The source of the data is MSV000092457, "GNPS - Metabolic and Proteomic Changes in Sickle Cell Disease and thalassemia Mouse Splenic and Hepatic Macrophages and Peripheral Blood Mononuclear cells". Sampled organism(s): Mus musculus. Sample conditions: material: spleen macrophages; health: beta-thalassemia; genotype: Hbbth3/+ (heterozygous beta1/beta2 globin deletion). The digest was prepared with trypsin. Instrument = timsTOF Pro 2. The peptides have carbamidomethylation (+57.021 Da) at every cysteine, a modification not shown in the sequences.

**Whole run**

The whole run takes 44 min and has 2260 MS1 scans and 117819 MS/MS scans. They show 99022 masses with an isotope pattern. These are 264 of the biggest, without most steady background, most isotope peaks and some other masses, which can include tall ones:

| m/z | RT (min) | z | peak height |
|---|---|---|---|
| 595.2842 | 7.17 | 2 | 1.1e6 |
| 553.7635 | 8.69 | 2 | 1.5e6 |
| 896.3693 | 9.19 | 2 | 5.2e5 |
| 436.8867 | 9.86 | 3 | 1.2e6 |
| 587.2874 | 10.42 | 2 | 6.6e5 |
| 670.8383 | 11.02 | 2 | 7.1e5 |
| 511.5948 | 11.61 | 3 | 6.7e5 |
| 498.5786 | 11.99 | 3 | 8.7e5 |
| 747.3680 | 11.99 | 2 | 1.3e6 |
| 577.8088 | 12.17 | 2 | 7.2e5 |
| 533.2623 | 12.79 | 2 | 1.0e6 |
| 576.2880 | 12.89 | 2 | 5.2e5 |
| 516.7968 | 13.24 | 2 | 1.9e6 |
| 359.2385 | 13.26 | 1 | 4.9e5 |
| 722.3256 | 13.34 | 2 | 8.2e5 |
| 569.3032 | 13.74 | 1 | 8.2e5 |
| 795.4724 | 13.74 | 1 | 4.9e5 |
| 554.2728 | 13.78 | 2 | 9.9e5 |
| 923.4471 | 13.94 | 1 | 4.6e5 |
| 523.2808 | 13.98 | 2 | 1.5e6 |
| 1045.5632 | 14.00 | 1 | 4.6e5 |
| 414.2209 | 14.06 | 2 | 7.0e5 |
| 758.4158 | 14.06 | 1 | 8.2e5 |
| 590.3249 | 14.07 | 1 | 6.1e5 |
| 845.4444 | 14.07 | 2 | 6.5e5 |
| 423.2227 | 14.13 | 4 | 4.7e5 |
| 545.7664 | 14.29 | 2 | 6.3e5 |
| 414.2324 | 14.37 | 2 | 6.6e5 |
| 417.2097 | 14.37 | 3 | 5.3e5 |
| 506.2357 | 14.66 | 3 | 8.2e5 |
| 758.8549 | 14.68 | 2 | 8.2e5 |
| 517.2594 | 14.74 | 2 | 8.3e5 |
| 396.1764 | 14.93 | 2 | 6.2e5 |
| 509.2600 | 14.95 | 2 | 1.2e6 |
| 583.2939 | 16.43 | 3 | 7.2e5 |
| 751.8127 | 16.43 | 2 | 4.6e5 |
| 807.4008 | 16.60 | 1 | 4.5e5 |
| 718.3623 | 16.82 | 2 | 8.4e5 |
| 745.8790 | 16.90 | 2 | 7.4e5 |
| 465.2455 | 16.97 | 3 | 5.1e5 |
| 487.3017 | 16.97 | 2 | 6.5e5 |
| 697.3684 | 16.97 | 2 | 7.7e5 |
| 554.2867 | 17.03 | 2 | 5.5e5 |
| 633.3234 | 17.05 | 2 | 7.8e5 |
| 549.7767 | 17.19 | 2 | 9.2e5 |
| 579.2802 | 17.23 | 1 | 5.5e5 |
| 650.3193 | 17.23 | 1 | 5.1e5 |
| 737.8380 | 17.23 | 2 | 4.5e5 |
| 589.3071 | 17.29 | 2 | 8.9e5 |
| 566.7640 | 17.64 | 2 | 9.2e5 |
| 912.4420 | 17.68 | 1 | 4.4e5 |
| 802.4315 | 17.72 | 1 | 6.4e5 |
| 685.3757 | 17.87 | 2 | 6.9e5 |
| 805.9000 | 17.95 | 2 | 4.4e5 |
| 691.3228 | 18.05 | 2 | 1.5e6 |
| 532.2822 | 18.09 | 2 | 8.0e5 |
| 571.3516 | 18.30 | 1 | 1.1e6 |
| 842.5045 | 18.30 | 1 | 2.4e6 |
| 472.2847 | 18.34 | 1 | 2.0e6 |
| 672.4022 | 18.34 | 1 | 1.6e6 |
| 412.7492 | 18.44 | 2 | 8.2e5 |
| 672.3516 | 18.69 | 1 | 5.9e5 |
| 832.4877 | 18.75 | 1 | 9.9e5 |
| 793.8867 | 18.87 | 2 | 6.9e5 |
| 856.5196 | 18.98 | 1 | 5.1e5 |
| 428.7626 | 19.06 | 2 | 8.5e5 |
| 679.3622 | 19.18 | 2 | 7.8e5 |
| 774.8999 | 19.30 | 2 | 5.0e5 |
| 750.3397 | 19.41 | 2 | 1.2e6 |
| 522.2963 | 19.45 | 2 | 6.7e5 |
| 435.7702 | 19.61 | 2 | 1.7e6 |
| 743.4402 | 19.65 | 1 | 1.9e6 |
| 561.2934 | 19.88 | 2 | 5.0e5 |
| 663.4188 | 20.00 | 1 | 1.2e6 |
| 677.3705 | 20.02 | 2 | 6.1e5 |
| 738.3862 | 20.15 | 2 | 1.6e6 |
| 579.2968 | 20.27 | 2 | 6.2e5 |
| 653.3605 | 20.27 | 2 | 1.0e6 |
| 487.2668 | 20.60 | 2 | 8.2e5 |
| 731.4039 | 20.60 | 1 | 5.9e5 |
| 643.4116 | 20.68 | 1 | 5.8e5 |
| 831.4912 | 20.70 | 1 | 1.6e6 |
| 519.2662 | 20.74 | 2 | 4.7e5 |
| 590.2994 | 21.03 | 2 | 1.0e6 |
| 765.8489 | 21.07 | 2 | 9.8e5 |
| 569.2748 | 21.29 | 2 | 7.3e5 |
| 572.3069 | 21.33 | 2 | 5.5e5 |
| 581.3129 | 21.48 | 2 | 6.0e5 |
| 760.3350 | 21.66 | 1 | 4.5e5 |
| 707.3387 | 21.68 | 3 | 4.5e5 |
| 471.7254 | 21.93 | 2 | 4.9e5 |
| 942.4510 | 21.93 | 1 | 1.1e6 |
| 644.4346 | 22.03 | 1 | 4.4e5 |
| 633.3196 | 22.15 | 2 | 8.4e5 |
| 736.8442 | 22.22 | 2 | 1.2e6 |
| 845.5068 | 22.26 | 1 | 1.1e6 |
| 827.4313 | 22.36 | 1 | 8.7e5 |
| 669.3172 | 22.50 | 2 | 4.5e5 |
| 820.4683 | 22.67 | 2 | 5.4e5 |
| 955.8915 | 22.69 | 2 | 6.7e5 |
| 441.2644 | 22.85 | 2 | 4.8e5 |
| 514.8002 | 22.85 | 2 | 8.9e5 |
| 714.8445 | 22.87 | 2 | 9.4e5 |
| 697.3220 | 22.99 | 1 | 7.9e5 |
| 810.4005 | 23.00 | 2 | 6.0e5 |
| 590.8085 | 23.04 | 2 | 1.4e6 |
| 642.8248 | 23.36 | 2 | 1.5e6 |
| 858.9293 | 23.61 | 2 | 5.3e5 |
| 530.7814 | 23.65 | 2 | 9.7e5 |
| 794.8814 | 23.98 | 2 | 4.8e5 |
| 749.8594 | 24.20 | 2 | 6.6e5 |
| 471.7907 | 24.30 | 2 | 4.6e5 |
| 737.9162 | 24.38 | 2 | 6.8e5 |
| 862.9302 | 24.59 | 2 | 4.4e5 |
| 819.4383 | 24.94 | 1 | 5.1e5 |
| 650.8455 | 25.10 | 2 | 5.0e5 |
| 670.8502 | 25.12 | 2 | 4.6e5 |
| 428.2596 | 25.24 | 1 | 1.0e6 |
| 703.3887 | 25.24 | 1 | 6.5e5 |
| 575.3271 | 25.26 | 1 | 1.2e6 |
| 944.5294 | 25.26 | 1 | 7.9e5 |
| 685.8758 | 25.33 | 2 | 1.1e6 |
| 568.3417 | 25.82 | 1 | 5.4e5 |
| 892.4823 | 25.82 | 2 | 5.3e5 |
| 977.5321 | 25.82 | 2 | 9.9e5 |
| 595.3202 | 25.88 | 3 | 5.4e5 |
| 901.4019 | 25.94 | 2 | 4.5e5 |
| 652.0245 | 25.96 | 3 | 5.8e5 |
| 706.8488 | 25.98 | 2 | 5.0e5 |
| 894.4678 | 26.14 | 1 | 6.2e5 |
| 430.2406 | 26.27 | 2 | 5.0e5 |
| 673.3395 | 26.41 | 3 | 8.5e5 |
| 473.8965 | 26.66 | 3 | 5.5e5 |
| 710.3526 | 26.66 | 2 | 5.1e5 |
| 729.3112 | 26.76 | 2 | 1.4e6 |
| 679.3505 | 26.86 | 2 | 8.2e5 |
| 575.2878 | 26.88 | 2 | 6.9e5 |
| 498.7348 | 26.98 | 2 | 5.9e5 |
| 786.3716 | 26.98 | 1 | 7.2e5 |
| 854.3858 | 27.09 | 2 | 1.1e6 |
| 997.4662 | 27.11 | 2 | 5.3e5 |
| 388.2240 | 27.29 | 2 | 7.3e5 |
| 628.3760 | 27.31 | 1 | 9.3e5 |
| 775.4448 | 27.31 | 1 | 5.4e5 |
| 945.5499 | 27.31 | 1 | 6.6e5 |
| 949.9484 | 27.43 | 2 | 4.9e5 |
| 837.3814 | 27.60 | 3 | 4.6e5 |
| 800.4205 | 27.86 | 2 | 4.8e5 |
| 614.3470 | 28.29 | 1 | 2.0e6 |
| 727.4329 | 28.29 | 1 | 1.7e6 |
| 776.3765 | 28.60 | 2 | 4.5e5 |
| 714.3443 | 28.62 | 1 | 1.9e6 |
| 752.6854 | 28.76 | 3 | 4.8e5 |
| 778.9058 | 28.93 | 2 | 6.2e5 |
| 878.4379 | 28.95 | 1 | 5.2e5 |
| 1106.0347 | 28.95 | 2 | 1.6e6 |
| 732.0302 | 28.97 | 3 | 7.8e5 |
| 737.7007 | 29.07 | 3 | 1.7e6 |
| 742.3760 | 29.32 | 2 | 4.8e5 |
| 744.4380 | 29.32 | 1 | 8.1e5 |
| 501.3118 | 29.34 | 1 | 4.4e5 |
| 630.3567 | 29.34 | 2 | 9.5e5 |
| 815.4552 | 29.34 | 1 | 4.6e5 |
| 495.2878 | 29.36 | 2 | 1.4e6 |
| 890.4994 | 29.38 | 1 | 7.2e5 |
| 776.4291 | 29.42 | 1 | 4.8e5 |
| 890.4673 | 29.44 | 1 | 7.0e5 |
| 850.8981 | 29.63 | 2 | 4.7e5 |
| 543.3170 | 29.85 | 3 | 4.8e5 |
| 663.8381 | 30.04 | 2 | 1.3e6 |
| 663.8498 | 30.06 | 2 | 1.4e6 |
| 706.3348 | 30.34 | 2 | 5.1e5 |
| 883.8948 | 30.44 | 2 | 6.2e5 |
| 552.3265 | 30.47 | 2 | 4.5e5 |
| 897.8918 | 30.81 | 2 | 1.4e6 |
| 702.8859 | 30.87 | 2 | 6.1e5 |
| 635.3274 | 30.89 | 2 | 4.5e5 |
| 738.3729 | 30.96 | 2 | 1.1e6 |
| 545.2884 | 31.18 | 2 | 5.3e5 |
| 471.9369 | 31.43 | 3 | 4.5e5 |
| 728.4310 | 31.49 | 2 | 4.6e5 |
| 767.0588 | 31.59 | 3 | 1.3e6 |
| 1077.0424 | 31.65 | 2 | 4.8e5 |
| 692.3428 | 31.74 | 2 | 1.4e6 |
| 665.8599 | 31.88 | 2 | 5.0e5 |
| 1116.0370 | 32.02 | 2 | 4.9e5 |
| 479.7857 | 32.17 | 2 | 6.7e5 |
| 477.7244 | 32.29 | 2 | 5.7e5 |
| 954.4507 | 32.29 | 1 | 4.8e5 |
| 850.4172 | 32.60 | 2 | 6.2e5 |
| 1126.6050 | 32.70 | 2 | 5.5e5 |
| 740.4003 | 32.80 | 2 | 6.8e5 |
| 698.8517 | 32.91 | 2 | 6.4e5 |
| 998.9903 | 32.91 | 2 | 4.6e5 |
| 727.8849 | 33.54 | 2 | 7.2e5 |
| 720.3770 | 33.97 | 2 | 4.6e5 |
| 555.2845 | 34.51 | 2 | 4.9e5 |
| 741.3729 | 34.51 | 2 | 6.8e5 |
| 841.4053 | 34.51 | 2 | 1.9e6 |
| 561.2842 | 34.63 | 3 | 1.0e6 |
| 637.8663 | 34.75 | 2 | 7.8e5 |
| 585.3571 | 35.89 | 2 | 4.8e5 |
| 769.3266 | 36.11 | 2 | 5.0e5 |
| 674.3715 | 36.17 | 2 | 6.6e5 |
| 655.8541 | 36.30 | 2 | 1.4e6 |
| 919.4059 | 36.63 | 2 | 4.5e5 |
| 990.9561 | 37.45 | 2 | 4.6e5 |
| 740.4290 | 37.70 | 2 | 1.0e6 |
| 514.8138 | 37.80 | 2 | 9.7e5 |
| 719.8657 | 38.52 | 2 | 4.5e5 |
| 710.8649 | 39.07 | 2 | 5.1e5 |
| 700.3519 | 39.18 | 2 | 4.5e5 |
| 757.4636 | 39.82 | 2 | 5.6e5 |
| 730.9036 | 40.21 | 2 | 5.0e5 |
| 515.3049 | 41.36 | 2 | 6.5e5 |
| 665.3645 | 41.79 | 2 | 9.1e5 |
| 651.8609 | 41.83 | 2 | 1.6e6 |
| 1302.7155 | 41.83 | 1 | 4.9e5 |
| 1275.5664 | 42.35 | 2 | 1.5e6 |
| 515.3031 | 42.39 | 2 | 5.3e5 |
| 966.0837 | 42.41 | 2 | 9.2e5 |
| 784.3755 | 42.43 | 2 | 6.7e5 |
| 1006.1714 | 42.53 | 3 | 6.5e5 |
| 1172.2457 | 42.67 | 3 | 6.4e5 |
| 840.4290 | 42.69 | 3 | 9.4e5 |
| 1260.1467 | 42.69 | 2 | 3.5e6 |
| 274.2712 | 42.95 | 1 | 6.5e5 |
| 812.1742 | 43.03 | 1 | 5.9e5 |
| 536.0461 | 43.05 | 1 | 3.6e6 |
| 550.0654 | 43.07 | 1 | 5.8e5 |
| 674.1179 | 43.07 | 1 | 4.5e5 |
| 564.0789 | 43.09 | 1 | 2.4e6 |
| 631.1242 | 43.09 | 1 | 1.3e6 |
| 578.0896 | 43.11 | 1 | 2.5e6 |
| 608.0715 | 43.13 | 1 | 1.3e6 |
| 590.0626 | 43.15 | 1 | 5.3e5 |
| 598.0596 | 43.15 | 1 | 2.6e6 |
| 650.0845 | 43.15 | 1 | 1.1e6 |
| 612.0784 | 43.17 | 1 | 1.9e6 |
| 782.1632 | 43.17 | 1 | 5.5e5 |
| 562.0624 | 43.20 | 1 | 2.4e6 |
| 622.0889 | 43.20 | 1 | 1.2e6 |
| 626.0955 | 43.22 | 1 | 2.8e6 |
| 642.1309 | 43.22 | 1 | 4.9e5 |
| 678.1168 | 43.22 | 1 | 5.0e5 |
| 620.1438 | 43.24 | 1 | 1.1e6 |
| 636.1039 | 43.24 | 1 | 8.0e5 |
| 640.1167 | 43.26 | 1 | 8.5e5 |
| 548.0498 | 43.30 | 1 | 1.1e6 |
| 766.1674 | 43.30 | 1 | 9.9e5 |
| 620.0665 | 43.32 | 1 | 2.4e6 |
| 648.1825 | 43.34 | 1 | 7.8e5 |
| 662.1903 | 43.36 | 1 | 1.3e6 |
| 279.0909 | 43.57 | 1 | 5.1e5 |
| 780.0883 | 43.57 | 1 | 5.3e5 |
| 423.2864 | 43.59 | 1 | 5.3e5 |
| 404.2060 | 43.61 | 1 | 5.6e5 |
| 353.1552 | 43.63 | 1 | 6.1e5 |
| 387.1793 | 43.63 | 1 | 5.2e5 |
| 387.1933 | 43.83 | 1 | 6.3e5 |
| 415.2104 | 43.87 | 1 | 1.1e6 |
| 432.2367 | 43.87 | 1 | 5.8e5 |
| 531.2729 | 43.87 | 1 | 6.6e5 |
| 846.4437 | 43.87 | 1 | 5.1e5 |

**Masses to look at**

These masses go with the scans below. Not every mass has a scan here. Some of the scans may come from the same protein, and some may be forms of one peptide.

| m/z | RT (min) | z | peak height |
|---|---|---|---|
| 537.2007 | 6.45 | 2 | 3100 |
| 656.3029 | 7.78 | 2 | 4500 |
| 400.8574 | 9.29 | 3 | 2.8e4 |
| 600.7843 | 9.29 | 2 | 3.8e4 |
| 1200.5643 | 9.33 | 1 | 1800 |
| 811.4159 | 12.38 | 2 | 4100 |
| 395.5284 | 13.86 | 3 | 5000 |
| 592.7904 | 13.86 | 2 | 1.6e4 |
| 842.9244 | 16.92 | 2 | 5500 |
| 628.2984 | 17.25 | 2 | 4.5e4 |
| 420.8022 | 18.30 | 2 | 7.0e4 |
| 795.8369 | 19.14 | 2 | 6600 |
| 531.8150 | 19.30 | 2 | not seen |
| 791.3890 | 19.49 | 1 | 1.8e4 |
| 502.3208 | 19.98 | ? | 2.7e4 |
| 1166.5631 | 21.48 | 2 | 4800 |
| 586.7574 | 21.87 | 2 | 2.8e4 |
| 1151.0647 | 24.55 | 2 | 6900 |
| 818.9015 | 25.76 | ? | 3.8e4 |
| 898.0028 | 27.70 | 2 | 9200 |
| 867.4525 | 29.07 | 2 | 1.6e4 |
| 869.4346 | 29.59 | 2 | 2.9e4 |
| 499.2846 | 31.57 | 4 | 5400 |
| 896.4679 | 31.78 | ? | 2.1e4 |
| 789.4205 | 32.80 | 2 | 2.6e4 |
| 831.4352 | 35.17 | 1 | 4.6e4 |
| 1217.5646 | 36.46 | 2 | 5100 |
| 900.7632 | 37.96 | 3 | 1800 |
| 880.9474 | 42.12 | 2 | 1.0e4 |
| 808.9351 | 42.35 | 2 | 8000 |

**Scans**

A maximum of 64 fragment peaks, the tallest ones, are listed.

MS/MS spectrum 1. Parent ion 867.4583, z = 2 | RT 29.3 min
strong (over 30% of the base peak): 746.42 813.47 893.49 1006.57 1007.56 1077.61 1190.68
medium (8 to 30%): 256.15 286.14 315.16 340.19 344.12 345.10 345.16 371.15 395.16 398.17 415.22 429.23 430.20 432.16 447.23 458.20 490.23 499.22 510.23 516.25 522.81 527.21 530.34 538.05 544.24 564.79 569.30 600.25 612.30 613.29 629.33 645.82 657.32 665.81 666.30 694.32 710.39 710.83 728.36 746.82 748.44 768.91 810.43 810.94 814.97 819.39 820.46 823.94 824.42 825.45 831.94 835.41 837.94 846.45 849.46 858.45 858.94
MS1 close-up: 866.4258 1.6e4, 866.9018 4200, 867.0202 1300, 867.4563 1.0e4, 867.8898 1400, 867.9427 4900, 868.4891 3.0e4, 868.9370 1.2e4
Likeliest peptide: SINDNIAIFTDVQKR
How sure: secure
Interpreted peaks:
mz,ion
315.16,b3
344.12,int. NDN
430.20,b4
516.25,a5
527.21,b5-NH3
530.34,y4
544.24,b5
629.33,a6
657.32,b6
710.39,y12 2+
728.36,b7
746.42,y6
823.94,y14 2+
824.42,b8-NH3
858.45,parent-H2O 2+
858.94,parent-NH3 2+
893.49,y7
1006.57,y8
1077.61,y9
1190.68,y10

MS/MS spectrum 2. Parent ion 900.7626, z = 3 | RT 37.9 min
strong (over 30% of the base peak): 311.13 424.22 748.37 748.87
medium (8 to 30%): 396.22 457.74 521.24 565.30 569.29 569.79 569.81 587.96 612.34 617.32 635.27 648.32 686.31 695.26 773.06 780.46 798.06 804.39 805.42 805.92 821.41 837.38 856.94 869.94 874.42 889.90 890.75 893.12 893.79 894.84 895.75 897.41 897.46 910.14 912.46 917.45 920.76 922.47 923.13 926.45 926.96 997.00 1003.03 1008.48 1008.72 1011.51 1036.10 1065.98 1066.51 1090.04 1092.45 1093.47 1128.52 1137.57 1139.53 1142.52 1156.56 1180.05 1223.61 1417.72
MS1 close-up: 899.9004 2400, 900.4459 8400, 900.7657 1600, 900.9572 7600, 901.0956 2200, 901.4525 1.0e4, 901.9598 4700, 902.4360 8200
Likeliest peptide: [Glu->pyro-Glu]-EAQIFDYNEIPNFPQSTVQGHAGR
How sure: uncertain
Interpreted peaks:
mz,ion
311.13,b3
396.22,a4
424.22,b4
569.29,y11 2+
686.31,b6
748.37,y14 2+
748.87,y14 2+ M+1
912.46,y9
917.45,y17-H2O 2+
926.45,y17 2+
926.96,y17 2+ M+1
1092.45,b9
1137.57,y11

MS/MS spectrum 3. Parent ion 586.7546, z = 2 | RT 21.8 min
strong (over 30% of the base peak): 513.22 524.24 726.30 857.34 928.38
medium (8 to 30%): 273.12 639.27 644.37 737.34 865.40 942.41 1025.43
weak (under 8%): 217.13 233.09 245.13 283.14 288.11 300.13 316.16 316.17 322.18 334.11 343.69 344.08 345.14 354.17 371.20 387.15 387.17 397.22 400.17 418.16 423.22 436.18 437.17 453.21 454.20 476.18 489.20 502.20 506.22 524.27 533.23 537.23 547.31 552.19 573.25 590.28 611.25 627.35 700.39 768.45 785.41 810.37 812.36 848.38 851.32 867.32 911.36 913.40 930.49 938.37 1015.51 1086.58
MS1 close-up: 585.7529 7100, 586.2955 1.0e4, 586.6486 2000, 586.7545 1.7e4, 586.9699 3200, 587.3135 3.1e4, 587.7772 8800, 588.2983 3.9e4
Likeliest peptide: FPAMSDAYDR
How sure: secure
Interpreted peaks:
mz,ion
217.13,a2
245.13,b2
273.12,y2-NH3
300.13,int. PAM
316.16,b3
334.11,int. MSD
387.17,int. PAMS
436.18,y3-NH3
437.17,int. SDAY
453.21,y3
502.20,int. PAMSD
513.22,y9 2+
524.24,y4
639.27,y5
726.30,y6
857.34,y7
911.36,y8-NH3
928.38,y8
1025.43,y9

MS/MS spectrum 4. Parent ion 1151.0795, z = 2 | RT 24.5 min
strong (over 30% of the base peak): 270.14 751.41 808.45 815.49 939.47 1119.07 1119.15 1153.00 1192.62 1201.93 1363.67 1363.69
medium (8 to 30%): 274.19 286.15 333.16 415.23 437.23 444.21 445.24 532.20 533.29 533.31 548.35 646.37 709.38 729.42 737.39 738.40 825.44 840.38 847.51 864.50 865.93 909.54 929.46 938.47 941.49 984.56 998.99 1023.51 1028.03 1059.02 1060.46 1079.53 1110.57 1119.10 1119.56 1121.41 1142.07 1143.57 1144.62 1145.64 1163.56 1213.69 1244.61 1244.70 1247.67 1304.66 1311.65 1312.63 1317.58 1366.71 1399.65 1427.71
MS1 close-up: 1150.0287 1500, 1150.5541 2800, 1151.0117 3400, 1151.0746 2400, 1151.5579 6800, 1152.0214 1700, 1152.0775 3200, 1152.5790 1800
Likeliest peptide: LAM[Oxidation]LQEHVGNLGSSSDLASTVR
How sure: probable
Interpreted peaks:
mz,ion
274.19,y2
445.24,b4
533.31,y5
938.47,b8
1059.02,y20 2+
1079.53,y11
1119.07,parent-CH4SO 2+
1142.07,parent-H2O 2+
1192.62,y12
1363.67,y14

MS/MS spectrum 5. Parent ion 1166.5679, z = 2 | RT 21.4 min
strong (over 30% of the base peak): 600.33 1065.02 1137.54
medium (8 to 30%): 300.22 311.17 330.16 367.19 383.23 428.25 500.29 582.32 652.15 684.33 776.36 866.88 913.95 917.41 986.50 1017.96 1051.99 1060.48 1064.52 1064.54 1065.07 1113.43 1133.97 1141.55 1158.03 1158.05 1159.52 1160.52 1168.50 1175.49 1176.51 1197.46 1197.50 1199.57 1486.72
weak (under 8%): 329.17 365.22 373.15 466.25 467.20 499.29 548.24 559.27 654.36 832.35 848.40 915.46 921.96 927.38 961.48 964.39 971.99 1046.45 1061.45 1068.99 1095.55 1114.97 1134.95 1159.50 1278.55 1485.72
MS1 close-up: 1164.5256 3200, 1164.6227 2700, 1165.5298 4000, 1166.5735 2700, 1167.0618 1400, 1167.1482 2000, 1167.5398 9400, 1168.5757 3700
Likeliest peptide: VLSQATPAM[Oxidation]AGEAELATDQQER
How sure: probable
Interpreted peaks:
mz,ion
428.25,b4
499.29,b5
582.32,b6-H2O
600.33,b6
776.36,y6
866.88,y16 2+
915.46,b9
917.41,y17 2+
986.50,b10
1060.48,y20 2+
1158.05,parent-NH3 2+
1485.72,b15
1486.72,b15 M+1

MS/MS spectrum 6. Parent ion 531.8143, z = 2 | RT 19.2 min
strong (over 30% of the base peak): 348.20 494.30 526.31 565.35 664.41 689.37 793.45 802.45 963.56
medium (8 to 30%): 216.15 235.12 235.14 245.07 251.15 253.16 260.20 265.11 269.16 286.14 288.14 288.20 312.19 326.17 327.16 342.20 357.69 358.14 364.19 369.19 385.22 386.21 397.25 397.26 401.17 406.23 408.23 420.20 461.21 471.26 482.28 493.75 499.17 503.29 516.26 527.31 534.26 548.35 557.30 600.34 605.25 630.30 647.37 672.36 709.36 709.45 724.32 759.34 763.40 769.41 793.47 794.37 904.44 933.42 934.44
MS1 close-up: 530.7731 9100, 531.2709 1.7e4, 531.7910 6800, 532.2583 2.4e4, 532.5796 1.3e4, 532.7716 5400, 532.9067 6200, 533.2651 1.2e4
Likeliest peptide: VGIEVAPHLK
How sure: secure
Interpreted peaks:
mz,ion
260.20,y2
342.20,int. IEV
348.20,int. PHL
397.25,y3
482.28,y9 2+
494.30,y4
565.35,y5
664.41,y6
793.45,y7
963.56,y9

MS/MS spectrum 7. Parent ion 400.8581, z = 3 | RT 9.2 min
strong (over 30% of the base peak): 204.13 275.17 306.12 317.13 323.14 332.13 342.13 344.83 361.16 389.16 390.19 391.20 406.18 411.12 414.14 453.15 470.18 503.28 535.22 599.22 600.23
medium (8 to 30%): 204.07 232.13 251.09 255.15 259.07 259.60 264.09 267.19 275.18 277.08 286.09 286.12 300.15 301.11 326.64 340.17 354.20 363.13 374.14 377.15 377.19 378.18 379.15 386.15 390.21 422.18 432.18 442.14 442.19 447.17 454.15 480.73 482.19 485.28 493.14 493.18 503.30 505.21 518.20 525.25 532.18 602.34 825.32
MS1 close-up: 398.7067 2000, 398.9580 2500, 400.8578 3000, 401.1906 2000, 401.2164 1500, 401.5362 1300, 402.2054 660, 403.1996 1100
Likeliest peptide: ANHM[Oxidation]EVLDAGK
How sure: secure
Interpreted peaks:
mz,ion
204.13,y2
275.17,y3
300.15,int. LDA
306.12,b3-NH3
323.14,b3
390.19,y4
406.18,b4-CH4SO
414.14,int. HM[Oxidation]E
453.15,b4-NH3
470.18,b4
503.28,y5
535.22,b5-CH4SO
599.22,b5
602.34,y6

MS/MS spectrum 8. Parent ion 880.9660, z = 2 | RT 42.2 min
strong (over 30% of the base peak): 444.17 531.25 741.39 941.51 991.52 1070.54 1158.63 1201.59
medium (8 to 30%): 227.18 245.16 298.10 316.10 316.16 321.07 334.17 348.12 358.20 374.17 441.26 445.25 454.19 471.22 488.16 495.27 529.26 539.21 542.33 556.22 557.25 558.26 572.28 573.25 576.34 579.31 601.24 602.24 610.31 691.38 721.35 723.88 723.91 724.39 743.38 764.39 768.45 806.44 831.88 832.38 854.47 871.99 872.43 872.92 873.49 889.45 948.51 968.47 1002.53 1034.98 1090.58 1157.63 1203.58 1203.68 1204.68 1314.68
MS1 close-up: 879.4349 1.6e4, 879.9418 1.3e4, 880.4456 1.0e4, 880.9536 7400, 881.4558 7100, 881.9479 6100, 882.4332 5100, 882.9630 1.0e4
Likeliest peptide: FVSILMESIPLPDRGS
How sure: secure
Interpreted peaks:
mz,ion
316.16,b3-H2O
334.17,b3
348.12,int. MES
374.17,int. LME
445.25,int. SILM
531.25,y5
542.33,b5-H2O
691.38,b6
741.39,y7
854.47,y8
889.45,b8-H2O
941.51,y9
1002.53,b9-H2O
1070.54,y10
1201.59,y11
1314.68,y12

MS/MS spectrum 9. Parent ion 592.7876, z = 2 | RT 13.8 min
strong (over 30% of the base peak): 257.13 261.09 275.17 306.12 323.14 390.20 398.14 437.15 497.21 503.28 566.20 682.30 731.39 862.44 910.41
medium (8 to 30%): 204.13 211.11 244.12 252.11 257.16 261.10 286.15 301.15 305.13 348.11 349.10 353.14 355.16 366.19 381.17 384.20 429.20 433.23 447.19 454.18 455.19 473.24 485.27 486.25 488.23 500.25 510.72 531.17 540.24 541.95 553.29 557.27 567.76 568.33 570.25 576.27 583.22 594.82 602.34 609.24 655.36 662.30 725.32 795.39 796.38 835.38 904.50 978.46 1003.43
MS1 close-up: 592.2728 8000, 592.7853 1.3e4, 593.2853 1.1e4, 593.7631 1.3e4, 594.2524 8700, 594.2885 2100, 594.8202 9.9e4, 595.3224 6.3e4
Relative to scan 7, this peptide measures about 15.99 Da lighter. The peaks in common include scan 7's b3, y2, y3, y4, y5 and y6. Moved by the same mass: scan 7's b4 to 454.18, b5 to 583.22.
Likeliest peptide: ANHMEVLDAGK
How sure: secure
Interpreted peaks:
mz,ion
204.13,y2
257.16,y3-H2O
261.09,int. ME
275.17,y3
305.13,b3-H2O
306.12,b3-NH3
323.14,b3
390.20,y4
398.14,int. HME
437.15,b4-NH3
447.19,b8-NH3 2+
454.18,b4
473.24,int. MEVL
485.27,y5-H2O
486.25,y5-NH3
497.21,int. HMEV
500.25,y9 2+
503.28,y5
557.27,y10 2+
566.20,b5-NH3
583.22,b5
602.34,y6
682.30,b6
731.39,y7
795.39,b7
862.44,y8
910.41,b8

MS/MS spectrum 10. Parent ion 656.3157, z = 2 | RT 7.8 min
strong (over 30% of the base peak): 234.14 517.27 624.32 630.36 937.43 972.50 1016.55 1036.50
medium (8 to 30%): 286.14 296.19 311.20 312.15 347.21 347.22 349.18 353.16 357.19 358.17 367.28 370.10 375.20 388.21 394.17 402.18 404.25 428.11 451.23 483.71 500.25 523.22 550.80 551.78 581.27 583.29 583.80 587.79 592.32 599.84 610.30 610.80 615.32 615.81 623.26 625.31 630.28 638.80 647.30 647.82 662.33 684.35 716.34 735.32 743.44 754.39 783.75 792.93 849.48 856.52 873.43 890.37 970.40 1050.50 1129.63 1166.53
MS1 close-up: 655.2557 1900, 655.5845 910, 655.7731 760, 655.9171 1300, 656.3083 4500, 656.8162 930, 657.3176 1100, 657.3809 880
Likeliest peptide: M[Oxidation]KVEM[Oxidation]EQGLSK
How sure: secure
Interpreted peaks:
mz,ion
234.14,y2
347.21,a3
347.22,y3
357.19,b3-H2O
358.17,b3-NH3
375.20,b3
404.25,y4
624.32,parent-CH4SO 2+
647.30,parent-H2O 2+
647.82,parent-NH3 2+
873.43,y8-CH4SO
890.37,b7-H2O
937.43,y8
972.50,y9-CH4SO
1036.50,y9

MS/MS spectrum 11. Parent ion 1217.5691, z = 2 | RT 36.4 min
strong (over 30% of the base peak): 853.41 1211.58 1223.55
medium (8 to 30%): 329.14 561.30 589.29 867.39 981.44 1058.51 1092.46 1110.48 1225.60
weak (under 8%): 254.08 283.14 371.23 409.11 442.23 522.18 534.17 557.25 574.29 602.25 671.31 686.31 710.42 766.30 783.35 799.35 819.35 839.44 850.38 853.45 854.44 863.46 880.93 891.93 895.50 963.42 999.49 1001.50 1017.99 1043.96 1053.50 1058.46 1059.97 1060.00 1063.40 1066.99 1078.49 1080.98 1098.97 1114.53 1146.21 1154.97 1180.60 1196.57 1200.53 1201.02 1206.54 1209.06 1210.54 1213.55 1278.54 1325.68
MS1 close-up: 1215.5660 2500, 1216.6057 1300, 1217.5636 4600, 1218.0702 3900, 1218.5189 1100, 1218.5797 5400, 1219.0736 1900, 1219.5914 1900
Likeliest peptide: EAQIFDYNEIPNFPQSTVQGH
How sure: probable
Interpreted peaks:
mz,ion
329.14,b3
442.23,b4
522.18,int. DYNE
589.29,b5
686.31,b6-H2O
853.41,y8
867.39,b7
963.42,b8-H2O
981.44,b8
1053.50,y18 2+
1092.46,b9-H2O
1110.48,b9
1114.53,y10
1206.54,b10-NH3
1209.06,parent-NH3 2+
1211.58,y11
1223.55,b10

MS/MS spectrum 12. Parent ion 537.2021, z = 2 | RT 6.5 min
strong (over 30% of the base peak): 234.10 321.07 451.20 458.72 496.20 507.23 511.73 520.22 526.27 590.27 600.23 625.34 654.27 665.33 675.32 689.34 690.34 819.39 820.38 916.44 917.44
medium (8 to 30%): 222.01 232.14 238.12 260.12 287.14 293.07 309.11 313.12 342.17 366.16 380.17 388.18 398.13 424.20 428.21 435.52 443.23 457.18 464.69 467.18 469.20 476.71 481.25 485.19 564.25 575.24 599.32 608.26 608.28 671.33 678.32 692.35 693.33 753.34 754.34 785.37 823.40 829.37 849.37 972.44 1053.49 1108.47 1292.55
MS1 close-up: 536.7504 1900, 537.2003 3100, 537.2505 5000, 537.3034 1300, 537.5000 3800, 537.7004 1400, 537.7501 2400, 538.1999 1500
Likeliest peptide: CCVM[Oxidation]M[Oxidation]QGR
How sure: secure
Interpreted peaks:
mz,ion
232.14,y2
293.07,a2
321.07,b2
443.23,y4-CH4SO
457.18,y7 2+
507.23,y4
590.27,y5-CH4SO
654.27,y5
689.34,y6-CH4SO
753.34,y6
849.37,y7-CH4SO
Another precursor seems to contribute: GGHGAASPSDKGAHPSGGADDVAK/4 at m/z 537.25, with b6 451.20, y7 675.32, y10 916.44, y11 1053.49

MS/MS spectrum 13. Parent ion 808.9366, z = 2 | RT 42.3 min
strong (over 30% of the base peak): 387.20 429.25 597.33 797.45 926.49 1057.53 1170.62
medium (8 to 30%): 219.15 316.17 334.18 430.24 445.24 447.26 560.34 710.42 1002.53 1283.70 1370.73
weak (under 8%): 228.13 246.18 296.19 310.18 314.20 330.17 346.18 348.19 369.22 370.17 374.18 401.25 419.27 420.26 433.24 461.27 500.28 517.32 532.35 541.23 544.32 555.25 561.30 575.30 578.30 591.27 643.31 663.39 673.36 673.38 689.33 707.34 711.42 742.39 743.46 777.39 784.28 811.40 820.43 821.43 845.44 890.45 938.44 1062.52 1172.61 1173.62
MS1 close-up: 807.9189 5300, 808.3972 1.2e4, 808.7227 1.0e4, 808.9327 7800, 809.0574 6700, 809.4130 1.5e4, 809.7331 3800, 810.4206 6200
Compared with scan 8, the neutral mass is about 144.06 Da lighter. The peaks in common include that scan's b3. Shifted by that mass: scan 8's y5 to 387.20 (y3 here), y7 to 597.33 (y5 here), y8 to 710.42 (y6 here), y9 to 797.45 (y7 here), y10 to 926.49 (y8 here).
Likeliest peptide: FVSILMESIPLPDR
How sure: secure
Interpreted peaks:
mz,ion
219.15,a2
316.17,b3-H2O
334.18,b3
370.17,y3-NH3
374.18,int. LME
387.20,y3
429.25,b4-H2O
445.24,int. SILM
447.26,b4
500.28,y4
532.35,a5
560.34,b5
597.33,y5
673.38,b6-H2O
710.42,y6
797.45,y7
820.43,b7
926.49,y8
1002.53,b9-H2O
1057.53,y9
1170.62,y10
1283.70,y11
1370.73,y12

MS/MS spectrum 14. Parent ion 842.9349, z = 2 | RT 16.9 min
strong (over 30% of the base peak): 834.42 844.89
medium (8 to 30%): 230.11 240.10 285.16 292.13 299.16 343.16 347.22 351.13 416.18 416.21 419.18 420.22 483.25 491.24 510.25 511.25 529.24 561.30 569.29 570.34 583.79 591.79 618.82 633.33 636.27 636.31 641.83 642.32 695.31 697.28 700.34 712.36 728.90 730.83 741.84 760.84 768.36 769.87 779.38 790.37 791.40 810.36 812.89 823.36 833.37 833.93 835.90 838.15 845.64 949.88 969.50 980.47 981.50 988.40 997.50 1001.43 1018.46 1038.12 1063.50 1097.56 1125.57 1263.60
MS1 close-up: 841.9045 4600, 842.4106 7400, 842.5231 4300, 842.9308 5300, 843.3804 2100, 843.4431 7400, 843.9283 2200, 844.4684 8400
Likeliest peptide: QRDELGQGLQGVEQK
How sure: probable
Interpreted peaks:
mz,ion
529.24,b4
591.79,b11 2+
642.32,b5
769.87,b14 2+
810.36,b7-NH3
833.93,parent-H2O 2+
834.42,parent-NH3 2+
969.50,y9-NH3
980.47,b9-NH3
997.50,b9
1097.56,a10
1125.57,b10

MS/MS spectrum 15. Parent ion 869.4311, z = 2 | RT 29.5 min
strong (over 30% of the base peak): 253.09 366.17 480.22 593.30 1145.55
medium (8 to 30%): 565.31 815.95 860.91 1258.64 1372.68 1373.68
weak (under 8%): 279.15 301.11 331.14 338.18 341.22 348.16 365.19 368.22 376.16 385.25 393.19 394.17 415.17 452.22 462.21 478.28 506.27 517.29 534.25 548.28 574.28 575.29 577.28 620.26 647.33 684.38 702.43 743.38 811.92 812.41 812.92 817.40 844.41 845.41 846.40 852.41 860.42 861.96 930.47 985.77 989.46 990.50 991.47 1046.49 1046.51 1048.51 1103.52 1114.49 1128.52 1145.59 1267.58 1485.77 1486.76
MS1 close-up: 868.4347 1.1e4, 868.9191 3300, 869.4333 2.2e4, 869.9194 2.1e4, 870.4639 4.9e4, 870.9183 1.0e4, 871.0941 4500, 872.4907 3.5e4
Likeliest peptide: DHINLPGFCGQNPLR
How sure: secure
Interpreted peaks:
mz,ion
253.09,b2
338.18,a3
341.22,int. INL
348.16,b3-H2O
365.19,b7-H2O 2+
366.17,b3
368.22,y3-NH3
385.25,y3
452.22,a4
462.21,b4-H2O
478.28,int. HINL
480.22,b4
565.31,a5
575.29,b5-H2O
593.30,b5
684.38,y6
743.38,y13 2+
811.92,y14 2+
844.41,y7
845.41,y7 M+1
860.42,parent-H2O 2+
860.91,parent-NH3 2+
991.47,y8
1048.51,y9
1128.52,y10-NH3
1145.55,y10
1258.64,y11
1372.68,y12
1373.68,y12 M+1
1485.77,y13
1486.76,y13 M+1

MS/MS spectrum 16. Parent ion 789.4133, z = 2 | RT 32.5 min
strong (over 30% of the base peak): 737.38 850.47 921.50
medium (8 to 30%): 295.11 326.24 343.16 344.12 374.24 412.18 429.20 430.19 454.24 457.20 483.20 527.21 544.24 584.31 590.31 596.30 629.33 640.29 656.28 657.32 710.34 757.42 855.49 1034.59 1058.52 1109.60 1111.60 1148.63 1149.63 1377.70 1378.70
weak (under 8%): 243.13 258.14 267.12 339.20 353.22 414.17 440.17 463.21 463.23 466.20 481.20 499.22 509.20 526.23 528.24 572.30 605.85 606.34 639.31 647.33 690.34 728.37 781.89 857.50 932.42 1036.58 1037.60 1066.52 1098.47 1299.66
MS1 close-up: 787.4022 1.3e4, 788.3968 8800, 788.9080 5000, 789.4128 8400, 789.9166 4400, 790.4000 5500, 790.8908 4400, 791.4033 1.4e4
Compared with scan 1, the neutral mass is about 156.09 Da lighter. The peaks in common include scan 1's b4, b5 and b6. Moved by the same mass: that scan's y7 to 737.38 (y6 here), y8 to 850.47 (y7 here), y9 to 921.50 (y8 here), y10 to 1034.59 (y9 here).
Likeliest peptide: SINDNIAIFTDVQK
How sure: secure
Interpreted peaks:
mz,ion
258.14,y2-NH3
344.12,int. NDN
374.24,y3
412.18,b4-H2O
430.19,b4
457.20,int. INDN
463.21,int. FTDV
526.23,b5-H2O
527.21,b5-NH3
544.24,b5
572.30,y5-H2O
590.31,y5
629.33,a6
639.31,b6-H2O
640.29,b6-NH3
657.32,b6
710.34,b7-H2O
737.38,y6
850.47,y7
921.50,y8
1034.59,y9
1148.63,y10
1149.63,y10 M+1
1377.70,y12
1378.70,y12 M+1

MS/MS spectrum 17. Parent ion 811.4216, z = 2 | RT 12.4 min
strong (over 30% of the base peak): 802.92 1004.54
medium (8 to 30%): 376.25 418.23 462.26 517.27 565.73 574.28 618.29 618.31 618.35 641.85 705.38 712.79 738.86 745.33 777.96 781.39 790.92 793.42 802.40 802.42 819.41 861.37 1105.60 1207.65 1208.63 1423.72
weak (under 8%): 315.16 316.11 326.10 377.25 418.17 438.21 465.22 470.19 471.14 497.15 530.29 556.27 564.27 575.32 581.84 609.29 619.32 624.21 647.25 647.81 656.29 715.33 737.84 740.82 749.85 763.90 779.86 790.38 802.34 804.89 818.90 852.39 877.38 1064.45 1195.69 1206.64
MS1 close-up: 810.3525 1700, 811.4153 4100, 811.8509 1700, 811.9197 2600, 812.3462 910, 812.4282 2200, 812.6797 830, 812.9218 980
Likeliest peptide: KADTTTPTTSAITASR
How sure: probable
Interpreted peaks:
mz,ion
315.16,b3
517.27,b5
530.29,y5-NH3
618.31,b6
618.35,y6
705.38,y7
738.86,y15-NH3 2+
802.42,parent-H2O 2+
802.92,parent-NH3 2+
1004.54,y10
1105.60,y11
1206.64,y12

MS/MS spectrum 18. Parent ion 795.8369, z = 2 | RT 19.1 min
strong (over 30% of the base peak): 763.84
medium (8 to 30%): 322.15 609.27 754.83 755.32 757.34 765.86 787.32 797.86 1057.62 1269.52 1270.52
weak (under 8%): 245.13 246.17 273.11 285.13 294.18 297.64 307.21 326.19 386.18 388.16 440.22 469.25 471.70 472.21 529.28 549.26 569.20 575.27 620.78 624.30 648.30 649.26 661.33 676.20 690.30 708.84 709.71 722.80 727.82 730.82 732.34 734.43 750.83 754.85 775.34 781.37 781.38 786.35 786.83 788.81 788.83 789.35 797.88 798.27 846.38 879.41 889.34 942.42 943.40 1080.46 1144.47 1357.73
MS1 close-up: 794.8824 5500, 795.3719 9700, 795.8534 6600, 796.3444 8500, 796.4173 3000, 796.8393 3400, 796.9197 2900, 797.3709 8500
Against scan 3, this peptide measures about 418.16 Da heavier. The peaks in common include scan 3's b2. Shifted by that mass: scan 3's y4 to 942.42 (y7 here), y6 to 1144.47 (y9 here).
Likeliest peptide: FPAMSDAYDRDM[Oxidation]R
How sure: probable
Interpreted peaks:
mz,ion
245.13,b2
322.15,y2
529.28,y4-CH4SO
575.27,y4-H2O
649.26,b6
690.30,y5-H2O
763.84,parent-CH4SO 2+
786.83,parent-H2O 2+
787.32,parent-NH3 2+
942.42,y7
1144.47,y9
1269.52,b11
1270.52,b11 M+1

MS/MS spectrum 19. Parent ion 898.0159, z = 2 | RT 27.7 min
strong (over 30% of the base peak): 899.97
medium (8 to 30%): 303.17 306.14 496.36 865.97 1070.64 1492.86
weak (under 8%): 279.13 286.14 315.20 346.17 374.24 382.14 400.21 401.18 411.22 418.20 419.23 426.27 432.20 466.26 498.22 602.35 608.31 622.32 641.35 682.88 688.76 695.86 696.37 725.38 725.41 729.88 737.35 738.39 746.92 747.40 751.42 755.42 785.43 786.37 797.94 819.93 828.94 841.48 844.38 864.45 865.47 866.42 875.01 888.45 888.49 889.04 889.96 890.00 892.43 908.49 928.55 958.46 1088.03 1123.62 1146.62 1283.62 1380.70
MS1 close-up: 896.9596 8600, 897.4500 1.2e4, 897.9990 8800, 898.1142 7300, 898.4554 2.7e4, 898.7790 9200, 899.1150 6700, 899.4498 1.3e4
Likeliest peptide: unidentified

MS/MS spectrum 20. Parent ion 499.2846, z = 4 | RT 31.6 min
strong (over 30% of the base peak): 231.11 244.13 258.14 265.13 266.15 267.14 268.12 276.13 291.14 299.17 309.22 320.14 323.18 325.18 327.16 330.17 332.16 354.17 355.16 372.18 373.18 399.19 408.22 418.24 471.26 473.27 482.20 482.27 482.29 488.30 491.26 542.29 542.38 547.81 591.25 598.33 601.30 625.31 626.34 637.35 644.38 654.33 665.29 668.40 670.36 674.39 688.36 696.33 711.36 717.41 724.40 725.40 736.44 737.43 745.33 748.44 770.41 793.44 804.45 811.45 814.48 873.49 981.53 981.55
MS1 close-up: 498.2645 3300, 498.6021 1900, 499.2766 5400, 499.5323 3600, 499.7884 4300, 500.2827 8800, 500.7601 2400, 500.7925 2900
Likeliest peptide: unidentified

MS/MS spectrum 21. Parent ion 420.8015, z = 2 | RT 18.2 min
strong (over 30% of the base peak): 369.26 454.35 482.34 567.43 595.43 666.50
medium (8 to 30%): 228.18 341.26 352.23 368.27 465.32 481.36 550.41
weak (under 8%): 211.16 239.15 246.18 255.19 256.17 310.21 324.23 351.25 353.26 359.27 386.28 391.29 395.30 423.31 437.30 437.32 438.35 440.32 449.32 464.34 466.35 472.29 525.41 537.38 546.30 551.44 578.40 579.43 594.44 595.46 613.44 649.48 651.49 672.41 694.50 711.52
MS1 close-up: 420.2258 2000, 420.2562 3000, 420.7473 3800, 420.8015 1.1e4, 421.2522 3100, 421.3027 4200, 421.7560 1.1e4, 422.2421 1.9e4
Likeliest peptide: RVILLVK
How sure: favoured
Interpreted peaks:
mz,ion
228.18,a2
239.15,b2-NH3
246.18,y2
256.17,b2
341.26,a3
351.25,b3-H2O
352.23,b3-NH3
359.27,y3
369.26,b3
454.35,a4
465.32,b4-NH3
482.34,b4
567.43,a5
578.40,b5-NH3
595.43,b5
666.50,a6
694.50,b6

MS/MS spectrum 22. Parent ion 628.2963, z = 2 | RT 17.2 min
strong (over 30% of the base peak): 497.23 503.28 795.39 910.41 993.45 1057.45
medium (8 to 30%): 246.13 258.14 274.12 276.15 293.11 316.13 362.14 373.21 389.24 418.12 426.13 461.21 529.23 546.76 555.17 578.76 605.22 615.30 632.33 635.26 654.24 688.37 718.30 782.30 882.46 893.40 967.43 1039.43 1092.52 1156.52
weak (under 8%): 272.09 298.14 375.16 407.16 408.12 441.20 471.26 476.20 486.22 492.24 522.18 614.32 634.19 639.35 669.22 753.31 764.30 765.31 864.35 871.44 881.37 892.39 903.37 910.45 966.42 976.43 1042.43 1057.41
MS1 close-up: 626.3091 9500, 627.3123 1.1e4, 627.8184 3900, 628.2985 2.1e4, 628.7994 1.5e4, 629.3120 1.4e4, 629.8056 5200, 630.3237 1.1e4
Likeliest peptide: VVM[Oxidation]DYENLEK
How sure: secure
Interpreted peaks:
mz,ion
258.14,y2-H2O
276.15,y2
362.14,int. VM[Oxidation]D
389.24,y3
407.16,int. YEN
426.13,int. M[Oxidation]DY
461.21,b4
486.22,int. ENLE
497.23,y8-CH4SO 2+
503.28,y4
522.18,int. DYEN
529.23,y8 2+
546.76,y9-CH4SO 2+
555.17,int. M[Oxidation]DYE
578.76,y9 2+
614.32,y5-H2O
615.30,y5-NH3
632.33,y5
753.31,b6
795.39,y6
892.39,y7-H2O
910.41,y7
993.45,y8-CH4SO
1039.43,y8-H2O
1057.45,y8
1092.52,y9-CH4SO
1156.52,y9

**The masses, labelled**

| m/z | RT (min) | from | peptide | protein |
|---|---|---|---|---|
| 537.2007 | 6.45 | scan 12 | CCVM[Oxidation]M[Oxidation]QGR | Pnp |
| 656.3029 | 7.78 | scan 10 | M[Oxidation]KVEM[Oxidation]EQGLSK | Hk2 |
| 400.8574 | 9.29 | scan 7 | ANHM[Oxidation]EVLDAGK | Pnp |
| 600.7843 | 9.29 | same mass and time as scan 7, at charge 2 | ANHM[Oxidation]EVLDAGK | Pnp |
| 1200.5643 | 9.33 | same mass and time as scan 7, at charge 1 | ANHM[Oxidation]EVLDAGK | Pnp |
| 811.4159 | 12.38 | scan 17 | KADTTTPTTSAITASR | Brd3 |
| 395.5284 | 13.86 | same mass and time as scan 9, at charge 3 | ANHMEVLDAGK | Pnp |
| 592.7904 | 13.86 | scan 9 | ANHMEVLDAGK | Pnp |
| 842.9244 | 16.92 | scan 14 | QRDELGQGLQGVEQK | Ckap4 |
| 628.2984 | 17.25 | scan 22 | VVM[Oxidation]DYENLEK | Pnp |
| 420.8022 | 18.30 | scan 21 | RVILLVK (uncertain) | - |
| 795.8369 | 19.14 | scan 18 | FPAMSDAYDRDM[Oxidation]R | Pnp |
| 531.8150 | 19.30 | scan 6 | VGIEVAPHLK | Vps35l |
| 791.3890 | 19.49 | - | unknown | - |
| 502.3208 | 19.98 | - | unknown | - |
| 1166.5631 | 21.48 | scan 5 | VLSQATPAM[Oxidation]AGEAELATDQQER | Hspbp1 |
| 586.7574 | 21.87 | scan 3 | FPAMSDAYDR | Pnp |
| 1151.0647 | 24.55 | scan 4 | LAM[Oxidation]LQEHVGNLGSSSDLASTVR | Ckap4 |
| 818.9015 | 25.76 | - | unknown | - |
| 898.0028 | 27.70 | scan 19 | unknown | - |
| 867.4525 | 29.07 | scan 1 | SINDNIAIFTDVQKR | Ckap4 |
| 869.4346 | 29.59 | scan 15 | DHINLPGFCGQNPLR | Pnp |
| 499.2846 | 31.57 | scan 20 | unknown | - |
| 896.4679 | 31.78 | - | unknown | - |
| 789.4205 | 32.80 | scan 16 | SINDNIAIFTDVQK | Ckap4 |
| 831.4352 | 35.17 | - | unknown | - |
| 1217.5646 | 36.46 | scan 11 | EAQIFDYNEIPNFPQSTVQGH | Pnp |
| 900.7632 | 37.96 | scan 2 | [Glu->pyro-Glu]-EAQIFDYNEIPNFPQSTVQGHAGR (only a guess) | Pnp, if the peptide is right |
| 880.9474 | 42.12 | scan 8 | FVSILMESIPLPDRGS | Pnp |
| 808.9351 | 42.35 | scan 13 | FVSILMESIPLPDR | Pnp |

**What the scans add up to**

- Scans 1, 4, 14 and 16: 4 peptides of Cytoskeleton-associated protein 4 (Ckap4, Q8BMK4). These scans cover residues 126-140, 226-240 and 428-449 of its 575 residues.
- Scans 3, 7, 8, 9, 11, 12, 13, 15, 18 and 22: 9 peptides of Purine nucleoside phosphorylase (Pnp, P23492). These scans cover residues 44-64, 77-84, 134-148, 159-171, 245-265 and 274-289 of its 289 residues. Scan 2 may belong here too.